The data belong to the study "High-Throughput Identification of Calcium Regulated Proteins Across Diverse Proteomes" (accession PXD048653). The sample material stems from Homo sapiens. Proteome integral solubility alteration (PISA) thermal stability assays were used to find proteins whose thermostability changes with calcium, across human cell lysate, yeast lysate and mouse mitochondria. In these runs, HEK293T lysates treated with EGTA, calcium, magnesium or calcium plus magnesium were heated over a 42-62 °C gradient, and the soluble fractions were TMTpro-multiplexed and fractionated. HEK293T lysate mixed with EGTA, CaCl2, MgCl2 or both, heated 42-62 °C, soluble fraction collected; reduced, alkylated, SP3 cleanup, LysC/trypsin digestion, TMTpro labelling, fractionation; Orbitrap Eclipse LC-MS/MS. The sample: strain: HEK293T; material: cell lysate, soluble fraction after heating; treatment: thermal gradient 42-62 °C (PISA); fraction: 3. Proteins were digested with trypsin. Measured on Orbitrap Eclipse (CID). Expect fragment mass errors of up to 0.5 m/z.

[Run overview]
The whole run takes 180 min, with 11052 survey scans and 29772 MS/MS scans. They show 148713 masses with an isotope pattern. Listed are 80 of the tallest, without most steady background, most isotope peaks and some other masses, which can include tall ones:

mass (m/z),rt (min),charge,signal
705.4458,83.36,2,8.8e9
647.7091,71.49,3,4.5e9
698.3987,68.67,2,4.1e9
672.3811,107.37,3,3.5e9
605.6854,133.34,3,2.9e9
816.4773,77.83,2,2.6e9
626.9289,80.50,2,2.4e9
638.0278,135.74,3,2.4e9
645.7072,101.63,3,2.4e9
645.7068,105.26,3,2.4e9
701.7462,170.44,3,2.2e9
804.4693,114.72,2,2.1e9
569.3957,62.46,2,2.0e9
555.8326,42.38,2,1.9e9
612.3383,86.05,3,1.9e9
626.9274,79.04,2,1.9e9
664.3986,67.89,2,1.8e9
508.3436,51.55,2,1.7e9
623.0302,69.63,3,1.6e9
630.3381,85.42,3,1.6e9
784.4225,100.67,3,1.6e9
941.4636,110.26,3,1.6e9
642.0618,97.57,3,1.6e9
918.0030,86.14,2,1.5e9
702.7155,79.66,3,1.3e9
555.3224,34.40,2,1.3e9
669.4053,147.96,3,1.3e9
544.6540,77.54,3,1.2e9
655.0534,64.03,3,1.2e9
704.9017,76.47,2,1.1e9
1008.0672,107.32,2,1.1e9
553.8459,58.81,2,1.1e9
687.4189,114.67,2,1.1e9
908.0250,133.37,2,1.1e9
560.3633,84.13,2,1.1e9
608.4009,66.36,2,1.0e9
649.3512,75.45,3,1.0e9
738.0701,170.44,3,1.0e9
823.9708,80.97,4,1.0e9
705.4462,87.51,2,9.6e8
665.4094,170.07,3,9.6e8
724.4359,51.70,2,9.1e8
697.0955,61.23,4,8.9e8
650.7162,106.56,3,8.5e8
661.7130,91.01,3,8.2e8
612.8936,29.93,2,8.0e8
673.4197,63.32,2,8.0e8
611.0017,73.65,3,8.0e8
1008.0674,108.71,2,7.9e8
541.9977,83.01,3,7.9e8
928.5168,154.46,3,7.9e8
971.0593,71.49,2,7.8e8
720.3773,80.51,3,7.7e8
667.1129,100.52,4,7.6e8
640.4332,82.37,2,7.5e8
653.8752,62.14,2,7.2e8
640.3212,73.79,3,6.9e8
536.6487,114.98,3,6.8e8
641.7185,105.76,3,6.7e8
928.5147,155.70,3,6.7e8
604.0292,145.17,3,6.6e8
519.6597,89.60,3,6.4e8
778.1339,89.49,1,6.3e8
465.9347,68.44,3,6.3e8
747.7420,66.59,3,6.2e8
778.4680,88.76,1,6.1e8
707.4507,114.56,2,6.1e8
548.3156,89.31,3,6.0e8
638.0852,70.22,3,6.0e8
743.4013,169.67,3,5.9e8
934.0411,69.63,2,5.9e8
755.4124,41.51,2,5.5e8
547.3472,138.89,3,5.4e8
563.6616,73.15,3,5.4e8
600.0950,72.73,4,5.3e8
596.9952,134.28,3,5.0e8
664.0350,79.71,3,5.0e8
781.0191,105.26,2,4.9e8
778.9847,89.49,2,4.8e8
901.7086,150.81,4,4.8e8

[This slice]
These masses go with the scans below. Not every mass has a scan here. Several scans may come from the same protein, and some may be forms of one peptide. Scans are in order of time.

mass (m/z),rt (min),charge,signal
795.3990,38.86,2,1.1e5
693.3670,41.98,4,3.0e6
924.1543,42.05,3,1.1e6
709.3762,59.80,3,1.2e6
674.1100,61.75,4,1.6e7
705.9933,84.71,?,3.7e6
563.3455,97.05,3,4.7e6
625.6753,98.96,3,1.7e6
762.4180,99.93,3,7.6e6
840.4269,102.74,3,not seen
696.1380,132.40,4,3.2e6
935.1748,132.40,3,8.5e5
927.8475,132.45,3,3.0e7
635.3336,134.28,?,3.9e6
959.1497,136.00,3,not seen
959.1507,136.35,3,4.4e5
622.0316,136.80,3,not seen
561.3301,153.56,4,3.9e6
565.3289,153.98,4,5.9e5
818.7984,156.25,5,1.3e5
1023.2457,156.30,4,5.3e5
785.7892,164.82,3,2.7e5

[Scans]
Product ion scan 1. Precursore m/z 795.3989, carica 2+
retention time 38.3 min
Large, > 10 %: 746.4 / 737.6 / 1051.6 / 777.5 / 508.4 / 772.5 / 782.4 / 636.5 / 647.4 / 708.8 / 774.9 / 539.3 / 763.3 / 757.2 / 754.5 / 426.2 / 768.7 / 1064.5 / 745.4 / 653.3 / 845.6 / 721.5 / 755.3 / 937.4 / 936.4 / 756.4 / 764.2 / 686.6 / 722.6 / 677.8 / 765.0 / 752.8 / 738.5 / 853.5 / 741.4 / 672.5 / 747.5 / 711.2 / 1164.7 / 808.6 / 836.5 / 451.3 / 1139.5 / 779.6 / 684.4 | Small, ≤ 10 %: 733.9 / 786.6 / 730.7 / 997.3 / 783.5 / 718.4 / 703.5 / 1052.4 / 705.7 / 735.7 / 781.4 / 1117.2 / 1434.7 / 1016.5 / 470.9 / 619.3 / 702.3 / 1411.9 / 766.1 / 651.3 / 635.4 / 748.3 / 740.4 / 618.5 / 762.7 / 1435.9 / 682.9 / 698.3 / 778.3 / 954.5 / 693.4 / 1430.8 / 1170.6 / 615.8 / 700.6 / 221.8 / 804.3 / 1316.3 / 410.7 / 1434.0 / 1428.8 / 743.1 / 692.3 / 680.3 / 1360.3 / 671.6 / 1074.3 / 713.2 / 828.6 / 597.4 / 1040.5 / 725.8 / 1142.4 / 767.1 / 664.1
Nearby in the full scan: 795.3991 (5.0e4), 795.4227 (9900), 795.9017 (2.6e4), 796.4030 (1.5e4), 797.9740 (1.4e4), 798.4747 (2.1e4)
Identified fragments:
* 426.2 = b3
* 451.3 = y1
* 508.4 = y2
* 539.3 = b4
* 618.5 = y3-H2O
* 635.4 = b5-H2O
* 636.5 = y3
* 653.3 = b5
* 737.6 = y4
* 738.5 = y4 M+1
* 782.4 = b6
* 783.5 = b6 M+1
* 786.6 = p-H2O++
* 808.6 = y5
* 853.5 = b7
* 936.4 = b8-H2O
* 937.4 = b8-NH3 or y6
* 954.5 = b8
* 1051.6 = y7
* 1052.4 = y7 M+1
* 1064.5 = b9-H2O
* 1139.5 = b10
* 1164.7 = y8
Leading candidate: [Acetyl]-MDHLNEATQGK[TMTpro] (confidence 0.99)
Protein: DNA-binding protein SATB1 (SATB1, Q01826)

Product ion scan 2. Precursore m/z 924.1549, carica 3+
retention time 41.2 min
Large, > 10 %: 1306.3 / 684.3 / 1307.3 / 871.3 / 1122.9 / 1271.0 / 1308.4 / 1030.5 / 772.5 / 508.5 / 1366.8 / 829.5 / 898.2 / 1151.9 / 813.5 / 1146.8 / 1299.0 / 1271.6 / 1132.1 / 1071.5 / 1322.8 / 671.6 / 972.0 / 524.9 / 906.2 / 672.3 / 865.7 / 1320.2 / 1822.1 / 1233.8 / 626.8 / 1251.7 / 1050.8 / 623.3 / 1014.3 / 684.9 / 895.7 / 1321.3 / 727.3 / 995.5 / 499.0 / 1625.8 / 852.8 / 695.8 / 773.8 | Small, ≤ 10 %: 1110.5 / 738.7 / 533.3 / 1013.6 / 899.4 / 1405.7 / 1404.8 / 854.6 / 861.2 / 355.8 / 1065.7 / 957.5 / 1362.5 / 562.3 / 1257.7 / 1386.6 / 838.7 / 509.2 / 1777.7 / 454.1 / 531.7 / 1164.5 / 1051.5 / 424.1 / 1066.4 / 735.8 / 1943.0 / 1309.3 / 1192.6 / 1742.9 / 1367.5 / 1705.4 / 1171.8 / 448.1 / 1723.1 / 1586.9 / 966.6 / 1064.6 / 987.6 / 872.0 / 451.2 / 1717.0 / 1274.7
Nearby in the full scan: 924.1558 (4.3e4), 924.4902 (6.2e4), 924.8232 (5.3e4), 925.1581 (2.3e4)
Identified fragments:
* 451.2 = y1
* 508.5 = y2
* 533.3 = b5++
* 626.8 = b7++
* 671.6 = y3
* 684.3 = b8++
* 772.5 = y4
* 813.5 = b10++
* 829.5 = y5
* 838.7 = b2
* 871.3 = b11++
* 895.7 = b3
* 972.0 = b13++
* 1013.6 = y7-NH3
* 1030.5 = y7
* 1050.8 = b15++
* 1065.7 = b5
* 1122.9 = b6
* 1132.1 = b16++
* 1233.8 = b7-H2O
* 1251.7 = b7
* 1366.8 = b8
* 1404.8 = y10
* 1405.7 = y10 M+1
* 1625.8 = b10
* 1723.1 = b11-H2O
Leading candidate: [TMTpro]-K[TMTpro]TGVAGEDMQDNSGTYGK[TMTpro] (confidence 0.99)
Protein: Protein kinase C delta type (PRKCD, Q05655)

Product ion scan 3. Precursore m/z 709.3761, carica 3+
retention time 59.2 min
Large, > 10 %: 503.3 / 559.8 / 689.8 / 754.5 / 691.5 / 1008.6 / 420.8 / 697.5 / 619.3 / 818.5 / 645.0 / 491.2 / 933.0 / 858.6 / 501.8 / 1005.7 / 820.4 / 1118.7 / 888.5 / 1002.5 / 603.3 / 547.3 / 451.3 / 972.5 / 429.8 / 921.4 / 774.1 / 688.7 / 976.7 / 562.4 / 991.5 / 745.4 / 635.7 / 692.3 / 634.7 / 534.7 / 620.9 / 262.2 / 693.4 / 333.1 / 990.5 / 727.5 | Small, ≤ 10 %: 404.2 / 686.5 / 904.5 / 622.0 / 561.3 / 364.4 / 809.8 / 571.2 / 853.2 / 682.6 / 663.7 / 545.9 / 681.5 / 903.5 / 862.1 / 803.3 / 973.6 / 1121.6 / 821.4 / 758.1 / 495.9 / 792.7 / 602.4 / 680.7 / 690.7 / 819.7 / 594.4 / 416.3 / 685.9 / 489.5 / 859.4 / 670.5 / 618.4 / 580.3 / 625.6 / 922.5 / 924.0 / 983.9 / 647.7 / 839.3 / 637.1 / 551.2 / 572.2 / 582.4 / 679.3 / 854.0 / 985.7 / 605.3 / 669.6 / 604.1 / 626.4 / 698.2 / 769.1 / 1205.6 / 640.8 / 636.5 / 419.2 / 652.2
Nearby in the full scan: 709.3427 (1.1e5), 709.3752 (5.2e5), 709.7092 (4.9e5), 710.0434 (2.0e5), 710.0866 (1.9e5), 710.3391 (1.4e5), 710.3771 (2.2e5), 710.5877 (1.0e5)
Identified fragments:
* 262.2 = y2
* 333.1 = y3
* 404.2 = y4
* 429.8 = b5++
* 491.2 = y5
* 547.3 = b2
* 561.3 = y12++
* 562.4 = y6
* 619.3 = y7
* 645.0 = b9-H2O++
* 682.6 = y14-H2O++
* 691.5 = y14++
* 727.5 = b4-H2O
* 745.4 = b4
* 754.5 = b11++
* 774.1 = b12-H2O++
* 818.5 = b13++
* 820.4 = y9
* 821.4 = y9 M+1
* 853.2 = b14-H2O++
* 858.6 = b5
* 859.4 = b5 M+1
* 862.1 = b14++
* 888.5 = b15-H2O++
* 903.5 = y10-H2O
* 921.4 = y10
* 922.5 = y10 M+1
* 933.0 = b16++
* 976.7 = b17++
* 990.5 = y11-H2O
* 991.5 = y11-NH3
* 1005.7 = b6
* 1008.6 = y11
* 1118.7 = b7
* 1121.6 = y12
Leading candidate: [TMTpro]-NQPTLFISTNSGASAASR (confidence 0.99)
Protein: TGF-beta-activated kinase 1 and MAP3K7-binding protein 2 (TAB2, Q9NYJ8)

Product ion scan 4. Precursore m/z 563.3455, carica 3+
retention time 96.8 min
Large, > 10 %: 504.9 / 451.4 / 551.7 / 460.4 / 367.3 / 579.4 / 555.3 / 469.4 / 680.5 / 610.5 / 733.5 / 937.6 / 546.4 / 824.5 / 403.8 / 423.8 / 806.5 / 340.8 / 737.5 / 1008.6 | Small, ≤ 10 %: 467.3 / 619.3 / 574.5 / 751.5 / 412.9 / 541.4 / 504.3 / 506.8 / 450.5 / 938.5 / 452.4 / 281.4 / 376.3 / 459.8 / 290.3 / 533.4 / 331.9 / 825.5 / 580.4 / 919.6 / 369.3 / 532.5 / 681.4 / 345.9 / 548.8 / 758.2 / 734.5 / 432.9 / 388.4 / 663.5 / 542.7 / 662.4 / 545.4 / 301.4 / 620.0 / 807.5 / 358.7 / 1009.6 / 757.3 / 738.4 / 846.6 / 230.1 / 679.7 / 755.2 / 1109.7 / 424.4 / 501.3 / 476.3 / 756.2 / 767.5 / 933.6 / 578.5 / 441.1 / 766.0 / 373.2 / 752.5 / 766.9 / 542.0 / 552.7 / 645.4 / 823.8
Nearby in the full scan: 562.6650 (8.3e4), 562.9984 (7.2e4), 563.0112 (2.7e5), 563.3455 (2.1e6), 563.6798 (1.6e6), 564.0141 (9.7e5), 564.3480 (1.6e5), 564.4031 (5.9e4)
Identified fragments: no ion series assigned
Leading candidate: no reliable match

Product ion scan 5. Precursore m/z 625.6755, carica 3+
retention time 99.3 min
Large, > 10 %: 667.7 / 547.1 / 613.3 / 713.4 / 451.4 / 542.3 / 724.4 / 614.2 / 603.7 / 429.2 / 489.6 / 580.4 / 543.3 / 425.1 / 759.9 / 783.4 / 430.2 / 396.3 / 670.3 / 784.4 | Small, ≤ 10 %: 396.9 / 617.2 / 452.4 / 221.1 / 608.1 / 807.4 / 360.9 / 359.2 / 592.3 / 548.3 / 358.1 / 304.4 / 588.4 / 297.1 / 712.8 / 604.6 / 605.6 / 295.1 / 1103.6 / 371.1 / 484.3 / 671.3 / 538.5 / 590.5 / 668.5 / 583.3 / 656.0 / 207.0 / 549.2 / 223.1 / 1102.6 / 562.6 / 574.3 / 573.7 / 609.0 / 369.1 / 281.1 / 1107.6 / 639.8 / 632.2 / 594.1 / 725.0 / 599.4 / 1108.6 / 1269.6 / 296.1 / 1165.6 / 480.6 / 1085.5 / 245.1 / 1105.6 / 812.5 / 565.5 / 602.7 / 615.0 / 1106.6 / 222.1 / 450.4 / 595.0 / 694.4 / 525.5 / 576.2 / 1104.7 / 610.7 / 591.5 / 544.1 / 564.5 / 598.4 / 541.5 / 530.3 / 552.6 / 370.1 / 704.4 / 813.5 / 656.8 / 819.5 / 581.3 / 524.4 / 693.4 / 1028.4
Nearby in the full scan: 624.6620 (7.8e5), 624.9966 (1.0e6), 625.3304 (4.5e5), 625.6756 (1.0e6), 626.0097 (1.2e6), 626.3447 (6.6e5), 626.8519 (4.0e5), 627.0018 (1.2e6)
Identified fragments:
* 358.1 = b3
* 396.3 = y4++
* 425.1 = y5++
* 429.2 = b4
* 430.2 = b4 M+1
* 451.4 = y1
* 452.4 = y1 M+1
* 489.6 = y6++
* 542.3 = b5
* 543.3 = b5 M+1
* 547.1 = y7++
* 590.5 = y2-NH3
* 603.7 = y8++
* 613.3 = b6
* 667.7 = y10++
* 670.3 = b7
* 671.3 = b7 M+1
* 724.4 = y11++
* 759.9 = y12++
* 783.4 = b8
Leading candidate: [Acetyl]-ADEALAGLDEGALRK[TMTpro] (confidence 0.99)
Protein: Smoothelin (SMTN, P53814)

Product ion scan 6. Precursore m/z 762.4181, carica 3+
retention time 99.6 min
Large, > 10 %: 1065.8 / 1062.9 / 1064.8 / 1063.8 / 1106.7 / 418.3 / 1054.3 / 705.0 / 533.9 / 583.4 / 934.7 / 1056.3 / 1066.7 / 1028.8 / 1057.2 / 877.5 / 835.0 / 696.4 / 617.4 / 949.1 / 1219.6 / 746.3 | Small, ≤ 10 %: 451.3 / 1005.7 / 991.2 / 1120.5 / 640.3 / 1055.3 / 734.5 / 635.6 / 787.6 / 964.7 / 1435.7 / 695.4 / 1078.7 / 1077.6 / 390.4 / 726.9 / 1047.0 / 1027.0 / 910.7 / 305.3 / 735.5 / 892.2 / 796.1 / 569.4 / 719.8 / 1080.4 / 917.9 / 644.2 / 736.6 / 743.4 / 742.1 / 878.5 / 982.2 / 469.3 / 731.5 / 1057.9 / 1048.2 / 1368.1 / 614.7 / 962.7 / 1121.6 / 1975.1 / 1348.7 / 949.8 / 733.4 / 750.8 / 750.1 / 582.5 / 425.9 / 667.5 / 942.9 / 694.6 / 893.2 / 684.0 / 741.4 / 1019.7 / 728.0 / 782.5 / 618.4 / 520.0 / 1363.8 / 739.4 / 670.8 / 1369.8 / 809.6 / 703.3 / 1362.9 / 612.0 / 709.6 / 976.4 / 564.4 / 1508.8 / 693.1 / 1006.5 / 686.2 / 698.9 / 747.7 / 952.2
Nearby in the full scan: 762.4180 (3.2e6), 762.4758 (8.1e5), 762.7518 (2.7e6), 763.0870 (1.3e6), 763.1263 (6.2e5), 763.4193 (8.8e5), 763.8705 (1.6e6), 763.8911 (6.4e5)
Identified fragments:
* 390.4 = a1
* 418.3 = b1
* 425.9 = b2++
* 469.3 = b3++
* 533.9 = b4++
* 583.4 = b5++
* 617.4 = y5
* 618.4 = y5 M+1
* 640.3 = b6++
* 696.4 = b7-NH3++ or b7-H2O++
* 705.0 = b7++
* 746.3 = y6
* 835.0 = b9++
* 877.5 = y7
* 878.5 = y7 M+1
* 892.2 = b10++
* 934.7 = y13++
* 949.1 = b11++
* 1005.7 = b12++
* 1056.3 = b13++
* 1120.5 = y9
* 1121.6 = y9 M+1
* 1219.6 = y10
* 1348.7 = y11
* 1435.7 = y12
Leading candidate: [TMTpro]-LK[TMTpro]SEVNEMENNLTR (confidence 0.99)
Protein: TGF-beta-activated kinase 1 and MAP3K7-binding protein 2 (TAB2, Q9NYJ8)

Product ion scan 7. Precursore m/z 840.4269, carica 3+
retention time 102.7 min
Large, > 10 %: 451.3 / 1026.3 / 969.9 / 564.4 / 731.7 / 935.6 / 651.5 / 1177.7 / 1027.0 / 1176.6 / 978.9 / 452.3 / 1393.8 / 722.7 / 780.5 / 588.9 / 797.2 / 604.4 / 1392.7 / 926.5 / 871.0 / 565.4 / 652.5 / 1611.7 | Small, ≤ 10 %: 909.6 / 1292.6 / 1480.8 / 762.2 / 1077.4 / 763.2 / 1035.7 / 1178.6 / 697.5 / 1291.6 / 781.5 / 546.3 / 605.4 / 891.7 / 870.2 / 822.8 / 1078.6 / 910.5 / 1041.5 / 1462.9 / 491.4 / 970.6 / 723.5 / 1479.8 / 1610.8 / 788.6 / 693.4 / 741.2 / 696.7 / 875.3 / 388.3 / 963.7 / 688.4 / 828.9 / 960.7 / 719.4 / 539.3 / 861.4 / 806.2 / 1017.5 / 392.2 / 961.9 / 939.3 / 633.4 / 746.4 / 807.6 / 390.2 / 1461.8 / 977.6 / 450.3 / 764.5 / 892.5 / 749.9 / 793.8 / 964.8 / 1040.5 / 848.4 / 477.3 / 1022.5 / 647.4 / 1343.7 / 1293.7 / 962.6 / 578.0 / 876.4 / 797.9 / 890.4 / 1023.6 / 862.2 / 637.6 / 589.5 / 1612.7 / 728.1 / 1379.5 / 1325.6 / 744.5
Identified fragments:
* 392.2 = b1
* 451.3 = y1
* 452.3 = y1 M+1
* 491.4 = b2
* 564.4 = y2
* 565.4 = y2 M+1
* 588.9 = b8++
* 604.4 = b3
* 605.4 = b3 M+1
* 633.4 = y3-H2O
* 651.5 = y3
* 652.5 = y3 M+1
* 719.4 = b4
* 731.7 = b11-H2O++
* 780.5 = y4
* 781.5 = y4 M+1
* 909.6 = y5
* 910.5 = y5 M+1
* 962.6 = b6
* 969.9 = b15-H2O++
* 978.9 = b15++
* 1022.5 = y6-H2O
* 1026.3 = b16-H2O++
* 1040.5 = y6
* 1077.4 = b7
* 1078.6 = b7 M+1
* 1176.6 = b8
* 1291.6 = b9
* 1343.7 = y9
* 1392.7 = b10
* 1479.8 = b11
* 1610.8 = b12
Leading candidate: [TMTpro]-SVLDQDDVDTSMEESLK[TMTpro] (confidence 0.99)
Protein: Nesprin-2 (SYNE2, Q8WXH0)

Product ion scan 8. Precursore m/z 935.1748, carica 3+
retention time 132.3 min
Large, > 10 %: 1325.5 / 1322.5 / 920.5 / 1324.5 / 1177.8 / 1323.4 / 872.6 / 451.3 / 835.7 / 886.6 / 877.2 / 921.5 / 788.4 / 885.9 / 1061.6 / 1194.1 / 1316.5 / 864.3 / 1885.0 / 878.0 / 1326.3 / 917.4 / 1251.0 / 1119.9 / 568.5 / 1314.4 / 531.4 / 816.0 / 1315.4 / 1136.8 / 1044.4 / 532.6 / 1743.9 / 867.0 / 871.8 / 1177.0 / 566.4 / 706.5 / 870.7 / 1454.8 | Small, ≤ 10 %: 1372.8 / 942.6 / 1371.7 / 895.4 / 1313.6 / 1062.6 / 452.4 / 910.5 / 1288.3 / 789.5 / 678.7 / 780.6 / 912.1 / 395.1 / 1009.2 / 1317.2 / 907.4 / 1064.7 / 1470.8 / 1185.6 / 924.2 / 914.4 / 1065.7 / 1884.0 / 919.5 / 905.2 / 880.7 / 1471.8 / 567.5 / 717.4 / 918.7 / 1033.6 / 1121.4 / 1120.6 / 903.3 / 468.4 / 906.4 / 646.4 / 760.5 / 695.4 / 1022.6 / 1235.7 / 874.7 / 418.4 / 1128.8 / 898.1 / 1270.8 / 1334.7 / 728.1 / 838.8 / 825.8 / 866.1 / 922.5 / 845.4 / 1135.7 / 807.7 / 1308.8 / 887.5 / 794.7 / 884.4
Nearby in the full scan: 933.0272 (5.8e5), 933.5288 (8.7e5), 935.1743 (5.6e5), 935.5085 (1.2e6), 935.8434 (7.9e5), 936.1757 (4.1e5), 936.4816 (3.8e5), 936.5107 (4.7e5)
Identified fragments: no ion series assigned
Leading candidate: unassigned

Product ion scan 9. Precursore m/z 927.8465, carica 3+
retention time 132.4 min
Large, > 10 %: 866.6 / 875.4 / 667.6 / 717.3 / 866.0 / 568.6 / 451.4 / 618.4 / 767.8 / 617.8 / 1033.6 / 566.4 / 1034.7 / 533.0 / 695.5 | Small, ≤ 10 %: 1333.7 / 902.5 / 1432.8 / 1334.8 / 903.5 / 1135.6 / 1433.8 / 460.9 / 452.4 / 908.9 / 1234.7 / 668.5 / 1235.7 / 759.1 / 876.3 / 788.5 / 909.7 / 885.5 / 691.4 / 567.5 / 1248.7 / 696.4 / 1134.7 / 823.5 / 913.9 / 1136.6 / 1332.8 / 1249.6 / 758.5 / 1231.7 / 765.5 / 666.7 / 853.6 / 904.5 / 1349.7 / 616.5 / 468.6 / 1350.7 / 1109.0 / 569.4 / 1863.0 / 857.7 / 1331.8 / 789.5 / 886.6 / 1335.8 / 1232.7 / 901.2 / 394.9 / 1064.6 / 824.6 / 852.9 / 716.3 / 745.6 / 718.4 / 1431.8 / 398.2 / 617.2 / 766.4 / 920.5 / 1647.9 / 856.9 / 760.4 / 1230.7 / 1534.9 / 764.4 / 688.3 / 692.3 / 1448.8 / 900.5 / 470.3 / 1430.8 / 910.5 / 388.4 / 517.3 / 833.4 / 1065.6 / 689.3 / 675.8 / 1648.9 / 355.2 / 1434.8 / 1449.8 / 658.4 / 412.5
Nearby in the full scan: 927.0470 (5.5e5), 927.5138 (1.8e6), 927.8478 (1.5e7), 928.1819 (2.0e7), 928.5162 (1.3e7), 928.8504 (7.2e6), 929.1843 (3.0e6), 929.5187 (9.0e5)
Identified fragments:
* 451.4 = y1
* 452.4 = y1 M+1
* 460.9 = y5++
* 533.0 = b7++
* 566.4 = y2
* 567.5 = y2 M+1
* 617.8 = b9++
* 618.4 = a3
* 667.6 = b10++
* 695.5 = y3
* 696.4 = y3 M+1
* 717.3 = b11++
* 758.5 = b12-H2O++
* 765.5 = y11-H2O++
* 767.8 = b12++
* 788.5 = b5
* 789.5 = b5 M+1
* 823.5 = y4
* 824.6 = y4 M+1
* 866.0 = b14-H2O++
* 875.4 = b14++
* 902.5 = y5-H2O
* 1033.6 = y6
* 1034.7 = y6 M+1
* 1134.7 = y7
* 1135.6 = b8
* 1136.6 = b8 M+1
* 1231.7 = y8-NH3
* 1232.7 = y8-NH3 M+1
* 1234.7 = b9
* 1235.7 = b9 M+1
* 1248.7 = y8
* 1249.6 = y8 M+1
* 1331.8 = y9-H2O
* 1332.8 = y9-NH3
* 1333.7 = b10
* 1334.8 = b10 M+1
* 1349.7 = y9
* 1350.7 = y9 M+1
* 1432.8 = b11
* 1433.8 = b11 M+1
* 1448.8 = y10
* 1449.8 = y10 M+1
* 1647.9 = b13
* 1648.9 = b13 M+1
Leading candidate: [TMTpro]-INNAAFEAVVVTNTIPQEDK[TMTpro] (confidence 0.99)
Protein: Ribose-phosphate pyrophosphokinase 2 (PRPS2, P11908)

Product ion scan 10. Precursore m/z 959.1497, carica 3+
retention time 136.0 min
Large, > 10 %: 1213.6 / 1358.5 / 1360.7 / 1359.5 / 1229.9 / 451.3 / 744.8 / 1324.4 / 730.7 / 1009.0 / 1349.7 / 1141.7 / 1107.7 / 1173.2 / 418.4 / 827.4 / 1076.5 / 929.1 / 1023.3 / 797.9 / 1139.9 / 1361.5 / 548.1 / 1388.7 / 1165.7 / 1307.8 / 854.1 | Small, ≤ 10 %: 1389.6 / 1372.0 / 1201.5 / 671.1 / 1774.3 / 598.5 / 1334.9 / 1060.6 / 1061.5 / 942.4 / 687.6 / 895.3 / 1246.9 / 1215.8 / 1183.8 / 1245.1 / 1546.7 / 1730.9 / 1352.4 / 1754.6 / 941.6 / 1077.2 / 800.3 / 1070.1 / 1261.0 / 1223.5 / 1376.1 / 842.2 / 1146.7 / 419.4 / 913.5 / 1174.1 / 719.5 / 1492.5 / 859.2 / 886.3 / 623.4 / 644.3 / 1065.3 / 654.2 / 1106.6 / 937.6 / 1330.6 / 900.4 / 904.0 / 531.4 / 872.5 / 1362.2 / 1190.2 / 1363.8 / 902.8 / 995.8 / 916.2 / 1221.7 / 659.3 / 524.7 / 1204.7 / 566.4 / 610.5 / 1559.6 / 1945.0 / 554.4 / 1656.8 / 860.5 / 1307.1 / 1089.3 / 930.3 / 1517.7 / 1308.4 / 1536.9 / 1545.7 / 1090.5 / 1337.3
Identified fragments:
* 418.4 = b1
* 451.3 = y1
* 531.4 = b2
* 566.4 = y2
* 623.4 = b8++
* 671.1 = b9-H2O++
* 730.7 = b4
* 744.8 = b10++
* 1009.0 = y13++
* 1173.2 = y16++
* 1229.9 = y17++
* 1388.7 = y8
* 1389.6 = y8 M+1
* 1517.7 = y9
* 1730.9 = b12
Leading candidate: [TMTpro]-LLQAETERLEGWC[Carbamidomethyl]C[Carbamidomethyl]QMDK[TMTpro] (confidence 0.99)
Protein: Disks large-associated protein 4 (DLGAP4, Q9Y2H0)

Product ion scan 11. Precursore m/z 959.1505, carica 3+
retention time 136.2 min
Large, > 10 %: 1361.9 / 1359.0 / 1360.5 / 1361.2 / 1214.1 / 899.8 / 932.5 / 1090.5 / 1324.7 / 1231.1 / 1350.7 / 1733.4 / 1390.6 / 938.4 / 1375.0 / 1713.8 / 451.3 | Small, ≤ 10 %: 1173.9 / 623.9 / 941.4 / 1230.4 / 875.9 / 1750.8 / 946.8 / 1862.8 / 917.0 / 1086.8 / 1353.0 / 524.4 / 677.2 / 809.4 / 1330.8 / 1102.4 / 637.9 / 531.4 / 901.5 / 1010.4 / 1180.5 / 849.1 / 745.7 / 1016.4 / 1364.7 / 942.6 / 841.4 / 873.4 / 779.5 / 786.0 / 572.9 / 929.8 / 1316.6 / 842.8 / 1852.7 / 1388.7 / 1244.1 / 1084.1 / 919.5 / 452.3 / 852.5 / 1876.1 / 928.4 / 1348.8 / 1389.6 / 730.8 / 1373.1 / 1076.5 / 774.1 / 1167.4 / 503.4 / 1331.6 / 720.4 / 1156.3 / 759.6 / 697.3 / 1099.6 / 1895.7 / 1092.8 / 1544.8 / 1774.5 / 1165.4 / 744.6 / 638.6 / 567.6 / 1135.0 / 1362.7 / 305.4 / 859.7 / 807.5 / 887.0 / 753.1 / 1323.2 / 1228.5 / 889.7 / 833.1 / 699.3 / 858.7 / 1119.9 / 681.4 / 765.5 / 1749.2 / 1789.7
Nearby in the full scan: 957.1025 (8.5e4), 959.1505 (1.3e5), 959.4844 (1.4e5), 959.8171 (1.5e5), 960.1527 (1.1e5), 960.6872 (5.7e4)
Same precursor as scan 10 and at about the same time. Shared peaks include scan 10's b2, b10++, y1 and y8.
Identified fragments:
* 451.3 = y1
* 503.4 = a2
* 531.4 = b2
* 697.3 = y3
* 744.6 = b10++
* 759.6 = y9++
* 859.7 = b5
* 932.5 = a6
* 1090.5 = b15++
* 1359.0 = b9
* 1388.7 = y8
* 1389.6 = y8 M+1
* 1544.8 = b11
Leading candidate: [TMTpro]-LLQAETERLEGWC[Carbamidomethyl]C[Carbamidomethyl]QMDK[TMTpro] (confidence 0.95)
Protein: Disks large-associated protein 4 (DLGAP4, Q9Y2H0)

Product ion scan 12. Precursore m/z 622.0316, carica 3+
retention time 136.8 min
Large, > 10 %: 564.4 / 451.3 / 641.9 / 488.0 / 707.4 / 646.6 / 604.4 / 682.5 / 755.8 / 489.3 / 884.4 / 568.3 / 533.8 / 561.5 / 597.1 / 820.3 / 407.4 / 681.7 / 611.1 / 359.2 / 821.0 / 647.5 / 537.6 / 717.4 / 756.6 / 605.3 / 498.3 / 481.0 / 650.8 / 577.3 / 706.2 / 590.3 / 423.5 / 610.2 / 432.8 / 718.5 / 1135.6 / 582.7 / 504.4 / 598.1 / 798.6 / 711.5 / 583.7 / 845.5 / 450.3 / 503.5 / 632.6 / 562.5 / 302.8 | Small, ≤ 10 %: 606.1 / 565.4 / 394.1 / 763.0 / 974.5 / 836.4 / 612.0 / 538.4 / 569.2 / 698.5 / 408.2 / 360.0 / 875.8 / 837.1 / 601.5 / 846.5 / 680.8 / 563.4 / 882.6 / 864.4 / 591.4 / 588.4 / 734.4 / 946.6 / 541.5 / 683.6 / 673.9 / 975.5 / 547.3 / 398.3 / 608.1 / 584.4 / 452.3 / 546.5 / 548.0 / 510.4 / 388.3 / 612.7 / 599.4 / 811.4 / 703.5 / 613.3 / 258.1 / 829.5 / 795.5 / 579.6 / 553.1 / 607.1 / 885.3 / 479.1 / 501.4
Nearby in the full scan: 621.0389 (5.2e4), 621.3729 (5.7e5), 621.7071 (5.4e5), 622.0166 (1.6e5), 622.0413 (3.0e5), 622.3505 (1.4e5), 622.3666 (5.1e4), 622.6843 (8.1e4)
Identified fragments:
* 432.8 = b5-H2O++
* 451.3 = y1
* 452.3 = y1 M+1
* 489.3 = b6-H2O++
* 498.3 = b6++
* 501.4 = b2-NH3
* 533.8 = b7++
* 564.4 = y2
* 565.4 = y2 M+1
* 568.3 = b8-H2O++
* 577.3 = b8++
* 604.4 = a3
* 632.6 = b3
* 641.9 = b9-H2O++
* 650.8 = b9++
* 673.9 = y9++
* 698.5 = b10-H2O++
* 707.4 = b10++
* 711.5 = y3
* 795.5 = b4
* 798.6 = y4
* 864.4 = b5-H2O
* 882.6 = b5
* 1135.6 = b8-H2O
Leading candidate: [TMTpro]-NVNYSLASFLK[TMTpro] (confidence 0.90)
Protein: Dedicator of cytokinesis protein 11 (DOCK11, Q5JSL3)

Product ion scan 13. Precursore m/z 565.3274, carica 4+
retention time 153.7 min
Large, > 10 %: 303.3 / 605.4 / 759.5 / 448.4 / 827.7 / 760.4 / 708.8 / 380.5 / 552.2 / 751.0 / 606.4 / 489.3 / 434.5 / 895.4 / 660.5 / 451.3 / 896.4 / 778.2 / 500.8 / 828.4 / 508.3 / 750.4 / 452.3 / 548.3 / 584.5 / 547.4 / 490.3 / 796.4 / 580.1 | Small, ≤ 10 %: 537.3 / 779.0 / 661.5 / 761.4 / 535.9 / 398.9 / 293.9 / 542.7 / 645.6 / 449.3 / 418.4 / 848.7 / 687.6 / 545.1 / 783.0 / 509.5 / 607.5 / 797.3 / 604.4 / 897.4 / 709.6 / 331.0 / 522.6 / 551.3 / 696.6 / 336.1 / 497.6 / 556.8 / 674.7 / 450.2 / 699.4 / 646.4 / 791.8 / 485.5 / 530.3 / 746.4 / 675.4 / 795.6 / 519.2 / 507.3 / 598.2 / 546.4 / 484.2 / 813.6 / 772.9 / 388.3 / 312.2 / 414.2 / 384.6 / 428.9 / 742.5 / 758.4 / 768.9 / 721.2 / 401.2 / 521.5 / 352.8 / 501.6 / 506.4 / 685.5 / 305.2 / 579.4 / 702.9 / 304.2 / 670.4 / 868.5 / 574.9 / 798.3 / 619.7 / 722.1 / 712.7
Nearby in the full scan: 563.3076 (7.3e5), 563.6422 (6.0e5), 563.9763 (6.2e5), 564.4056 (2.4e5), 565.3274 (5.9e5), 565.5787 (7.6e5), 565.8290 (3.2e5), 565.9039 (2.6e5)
Identified fragments:
* 303.3 = y3++
* 434.5 = y5++
* 451.3 = y1
* 508.3 = y2
* 509.5 = y2 M+1
* 547.4 = b2
* 605.4 = y3
* 606.4 = y3 M+1
* 660.5 = b3
* 661.5 = b3 M+1
* 750.4 = y11++
* 759.5 = b4
* 760.4 = b4 M+1
* 778.2 = b11++
* 827.7 = b12++
Leading candidate: [TMTpro]-ELLVPLTSSM[Oxidation]YVPGK[TMTpro] (confidence 0.99)
Protein: Prefoldin subunit 5 (PFDN5, Q99471)

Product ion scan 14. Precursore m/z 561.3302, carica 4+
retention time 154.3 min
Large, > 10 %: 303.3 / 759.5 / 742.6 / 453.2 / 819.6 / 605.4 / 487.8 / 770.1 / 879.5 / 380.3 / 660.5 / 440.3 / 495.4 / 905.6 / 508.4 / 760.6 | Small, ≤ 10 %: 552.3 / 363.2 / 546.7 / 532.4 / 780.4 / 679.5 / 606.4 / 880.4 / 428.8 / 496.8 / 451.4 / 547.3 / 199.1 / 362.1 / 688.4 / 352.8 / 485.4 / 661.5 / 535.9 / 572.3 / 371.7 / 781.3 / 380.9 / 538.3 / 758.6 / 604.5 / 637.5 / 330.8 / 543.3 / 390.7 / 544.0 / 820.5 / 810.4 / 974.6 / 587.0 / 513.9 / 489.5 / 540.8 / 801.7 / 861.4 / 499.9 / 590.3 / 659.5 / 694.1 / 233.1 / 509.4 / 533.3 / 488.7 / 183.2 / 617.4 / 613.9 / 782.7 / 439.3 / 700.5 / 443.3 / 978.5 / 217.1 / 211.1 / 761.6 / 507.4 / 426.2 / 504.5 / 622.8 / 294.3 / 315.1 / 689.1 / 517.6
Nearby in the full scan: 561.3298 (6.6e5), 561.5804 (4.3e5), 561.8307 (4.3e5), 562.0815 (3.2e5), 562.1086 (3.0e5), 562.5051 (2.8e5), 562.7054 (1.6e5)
Against scan 13, the neutral mass is about 15.99 Da lighter. The peaks in common include that scan's b2, b3, b4, y1, y2, y3 and y3++. Moved by the same mass, divided by the ion's charge: scan 13's b11++ to 770.1, b12++ to 819.6, y11++ to 742.6.
Identified fragments:
* 303.3 = y3++
* 352.8 = y4++
* 380.3 = b4++
* 451.4 = y1
* 508.4 = y2
* 509.4 = y2 M+1
* 535.9 = b7++
* 543.3 = y7++
* 547.3 = b2
* 605.4 = y3
* 606.4 = y3 M+1
* 637.5 = y9++
* 660.5 = b3
* 661.5 = b3 M+1
* 679.5 = b10-H2O++
* 688.4 = b10++
* 742.6 = y11++
* 759.5 = b4
* 760.6 = b4 M+1
* 770.1 = b11++
* 819.6 = b12++
Leading candidate: [TMTpro]-ELLVPLTSSMYVPGK[TMTpro] (confidence 0.99)
Protein: Prefoldin subunit 5 (PFDN5, Q99471)

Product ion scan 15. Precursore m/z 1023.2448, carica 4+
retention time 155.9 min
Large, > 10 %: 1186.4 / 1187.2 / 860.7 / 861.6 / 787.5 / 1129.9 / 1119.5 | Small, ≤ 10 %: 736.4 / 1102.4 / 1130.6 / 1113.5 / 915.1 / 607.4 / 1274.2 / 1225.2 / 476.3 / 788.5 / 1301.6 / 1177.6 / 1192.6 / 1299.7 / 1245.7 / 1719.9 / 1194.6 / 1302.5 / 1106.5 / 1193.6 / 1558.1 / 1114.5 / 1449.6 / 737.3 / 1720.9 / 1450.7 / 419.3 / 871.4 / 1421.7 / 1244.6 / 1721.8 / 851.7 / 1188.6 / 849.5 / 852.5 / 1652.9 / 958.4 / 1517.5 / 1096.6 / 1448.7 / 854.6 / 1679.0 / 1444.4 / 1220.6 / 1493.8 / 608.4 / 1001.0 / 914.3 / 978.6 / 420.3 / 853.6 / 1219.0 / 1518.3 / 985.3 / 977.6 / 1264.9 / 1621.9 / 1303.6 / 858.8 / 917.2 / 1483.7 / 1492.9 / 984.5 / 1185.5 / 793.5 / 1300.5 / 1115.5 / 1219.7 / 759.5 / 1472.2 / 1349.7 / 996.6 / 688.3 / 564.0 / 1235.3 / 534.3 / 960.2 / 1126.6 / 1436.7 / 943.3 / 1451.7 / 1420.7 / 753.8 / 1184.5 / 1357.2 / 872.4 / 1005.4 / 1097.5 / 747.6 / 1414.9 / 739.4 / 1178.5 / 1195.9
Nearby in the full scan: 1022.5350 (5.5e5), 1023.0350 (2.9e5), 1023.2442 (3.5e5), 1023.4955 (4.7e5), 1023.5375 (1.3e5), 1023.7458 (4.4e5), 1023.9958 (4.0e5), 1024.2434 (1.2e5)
Identified fragments:
* 419.3 = y3
* 476.3 = y4
* 607.4 = y5
* 608.4 = y5 M+1
* 736.4 = y6
* 737.3 = y6 M+1
* 787.5 = b5
* 788.5 = b5 M+1
* 849.5 = y7
* 860.7 = y14++
* 977.6 = y8
* 1106.5 = y9
* 1129.9 = b20++
* 1186.4 = b21++ or y33+++
* 1188.6 = y20++
* 1493.8 = y12
* 1719.9 = y14
* 1720.9 = y14 M+1
Leading candidate: [TMTpro]-DNPGVPGNAGPPSHIIGDEEIPENC[Carbamidomethyl]LEQLEMGFPR (confidence 0.99)
Protein: Leucine-rich repeat-containing protein 41 (LRRC41, Q15345)

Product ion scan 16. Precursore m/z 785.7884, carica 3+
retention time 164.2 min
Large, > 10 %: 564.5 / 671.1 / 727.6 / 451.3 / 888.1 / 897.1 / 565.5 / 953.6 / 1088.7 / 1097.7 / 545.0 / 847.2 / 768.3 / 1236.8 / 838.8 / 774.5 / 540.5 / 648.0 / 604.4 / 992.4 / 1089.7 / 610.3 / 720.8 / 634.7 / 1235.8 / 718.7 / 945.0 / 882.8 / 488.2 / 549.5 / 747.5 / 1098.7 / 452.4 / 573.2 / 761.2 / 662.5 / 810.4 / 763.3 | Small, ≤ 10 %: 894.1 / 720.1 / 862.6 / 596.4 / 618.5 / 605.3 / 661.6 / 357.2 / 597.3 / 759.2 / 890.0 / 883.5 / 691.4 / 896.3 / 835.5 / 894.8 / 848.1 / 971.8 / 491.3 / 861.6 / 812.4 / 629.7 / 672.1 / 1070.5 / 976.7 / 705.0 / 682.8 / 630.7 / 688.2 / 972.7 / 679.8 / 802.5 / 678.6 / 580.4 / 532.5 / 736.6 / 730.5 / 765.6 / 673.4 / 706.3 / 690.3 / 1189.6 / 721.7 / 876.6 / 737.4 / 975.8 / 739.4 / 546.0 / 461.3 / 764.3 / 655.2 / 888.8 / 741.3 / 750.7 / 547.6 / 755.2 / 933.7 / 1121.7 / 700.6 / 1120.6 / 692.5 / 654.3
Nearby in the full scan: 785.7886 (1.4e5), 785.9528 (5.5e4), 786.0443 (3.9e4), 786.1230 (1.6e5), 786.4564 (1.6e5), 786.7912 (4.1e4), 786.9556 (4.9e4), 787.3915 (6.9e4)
Identified fragments:
* 451.3 = y1
* 452.4 = y1 M+1
* 491.3 = b2
* 545.0 = b8++
* 564.5 = y2
* 565.5 = y2 M+1
* 604.4 = b3
* 618.5 = b9++
* 634.7 = y9++
* 730.5 = b5-H2O
* 761.2 = b12++
* 835.5 = y5
* 847.2 = b14++
* 861.6 = b6
* 876.6 = y14++
* 1088.7 = b8
* 1089.7 = b8 M+1
* 1120.6 = y8
* 1235.8 = b9
Leading candidate: [TMTpro]-SVIGSLNIFGNNDGVLK[TMTpro] (confidence 0.99)
Protein: Partitioning defective 3 homolog B (PARD3B, Q8TEW8)

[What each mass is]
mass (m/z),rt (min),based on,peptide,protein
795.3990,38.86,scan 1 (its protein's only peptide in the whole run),[Acetyl]-MDHLNEATQGK[TMTpro],SATB1 (rests on one peptide)
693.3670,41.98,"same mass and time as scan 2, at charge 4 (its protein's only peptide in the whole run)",[TMTpro]-K[TMTpro]TGVAGEDMQDNSGTYGK[TMTpro],PRKCD (rests on one peptide)
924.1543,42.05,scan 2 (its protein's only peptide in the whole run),[TMTpro]-K[TMTpro]TGVAGEDMQDNSGTYGK[TMTpro],PRKCD (rests on one peptide)
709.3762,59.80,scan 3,[TMTpro]-NQPTLFISTNSGASAASR,TAB2
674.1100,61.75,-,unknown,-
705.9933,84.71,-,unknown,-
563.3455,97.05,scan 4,unknown,-
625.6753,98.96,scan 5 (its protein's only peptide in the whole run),[Acetyl]-ADEALAGLDEGALRK[TMTpro],SMTN (rests on one peptide)
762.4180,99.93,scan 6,[TMTpro]-LK[TMTpro]SEVNEMENNLTR,TAB2
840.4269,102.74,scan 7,[TMTpro]-SVLDQDDVDTSMEESLK[TMTpro],SYNE2
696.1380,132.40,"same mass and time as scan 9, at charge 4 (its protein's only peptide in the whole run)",[TMTpro]-INNAAFEAVVVTNTIPQEDK[TMTpro],PRPS2 (rests on one peptide)
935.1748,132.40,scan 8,unknown,-
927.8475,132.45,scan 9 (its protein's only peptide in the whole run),[TMTpro]-INNAAFEAVVVTNTIPQEDK[TMTpro],PRPS2 (rests on one peptide)
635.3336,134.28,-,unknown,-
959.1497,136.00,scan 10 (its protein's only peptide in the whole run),[TMTpro]-LLQAETERLEGWC[Carbamidomethyl]C[Carbamidomethyl]QMDK[TMTpro],DLGAP4 (rests on one peptide)
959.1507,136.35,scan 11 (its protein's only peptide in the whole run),[TMTpro]-LLQAETERLEGWC[Carbamidomethyl]C[Carbamidomethyl]QMDK[TMTpro],DLGAP4 (rests on one peptide)
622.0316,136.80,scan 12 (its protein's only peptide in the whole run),[TMTpro]-NVNYSLASFLK[TMTpro],DOCK11 (rests on one peptide)
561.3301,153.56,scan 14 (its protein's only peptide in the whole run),[TMTpro]-ELLVPLTSSMYVPGK[TMTpro],PFDN5 (rests on one peptide)
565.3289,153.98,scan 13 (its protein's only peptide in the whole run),[TMTpro]-ELLVPLTSSM[Oxidation]YVPGK[TMTpro],PFDN5 (rests on one peptide)
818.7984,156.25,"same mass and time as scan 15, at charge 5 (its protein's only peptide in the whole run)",[TMTpro]-DNPGVPGNAGPPSHIIGDEEIPENC[Carbamidomethyl]LEQLEMGFPR,LRRC41 (rests on one peptide)
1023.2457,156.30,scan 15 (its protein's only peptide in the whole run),[TMTpro]-DNPGVPGNAGPPSHIIGDEEIPENC[Carbamidomethyl]LEQLEMGFPR,LRRC41 (rests on one peptide)
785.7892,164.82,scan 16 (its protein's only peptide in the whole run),[TMTpro]-SVIGSLNIFGNNDGVLK[TMTpro],PARD3B (rests on one peptide)

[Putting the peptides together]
- Scans 3 and 6: 2 peptides of TGF-beta-activated kinase 1 and MAP3K7-binding protein 2 (TAB2, Q9NYJ8). These scans cover residues 403-420 and 561-574 of its 693 residues.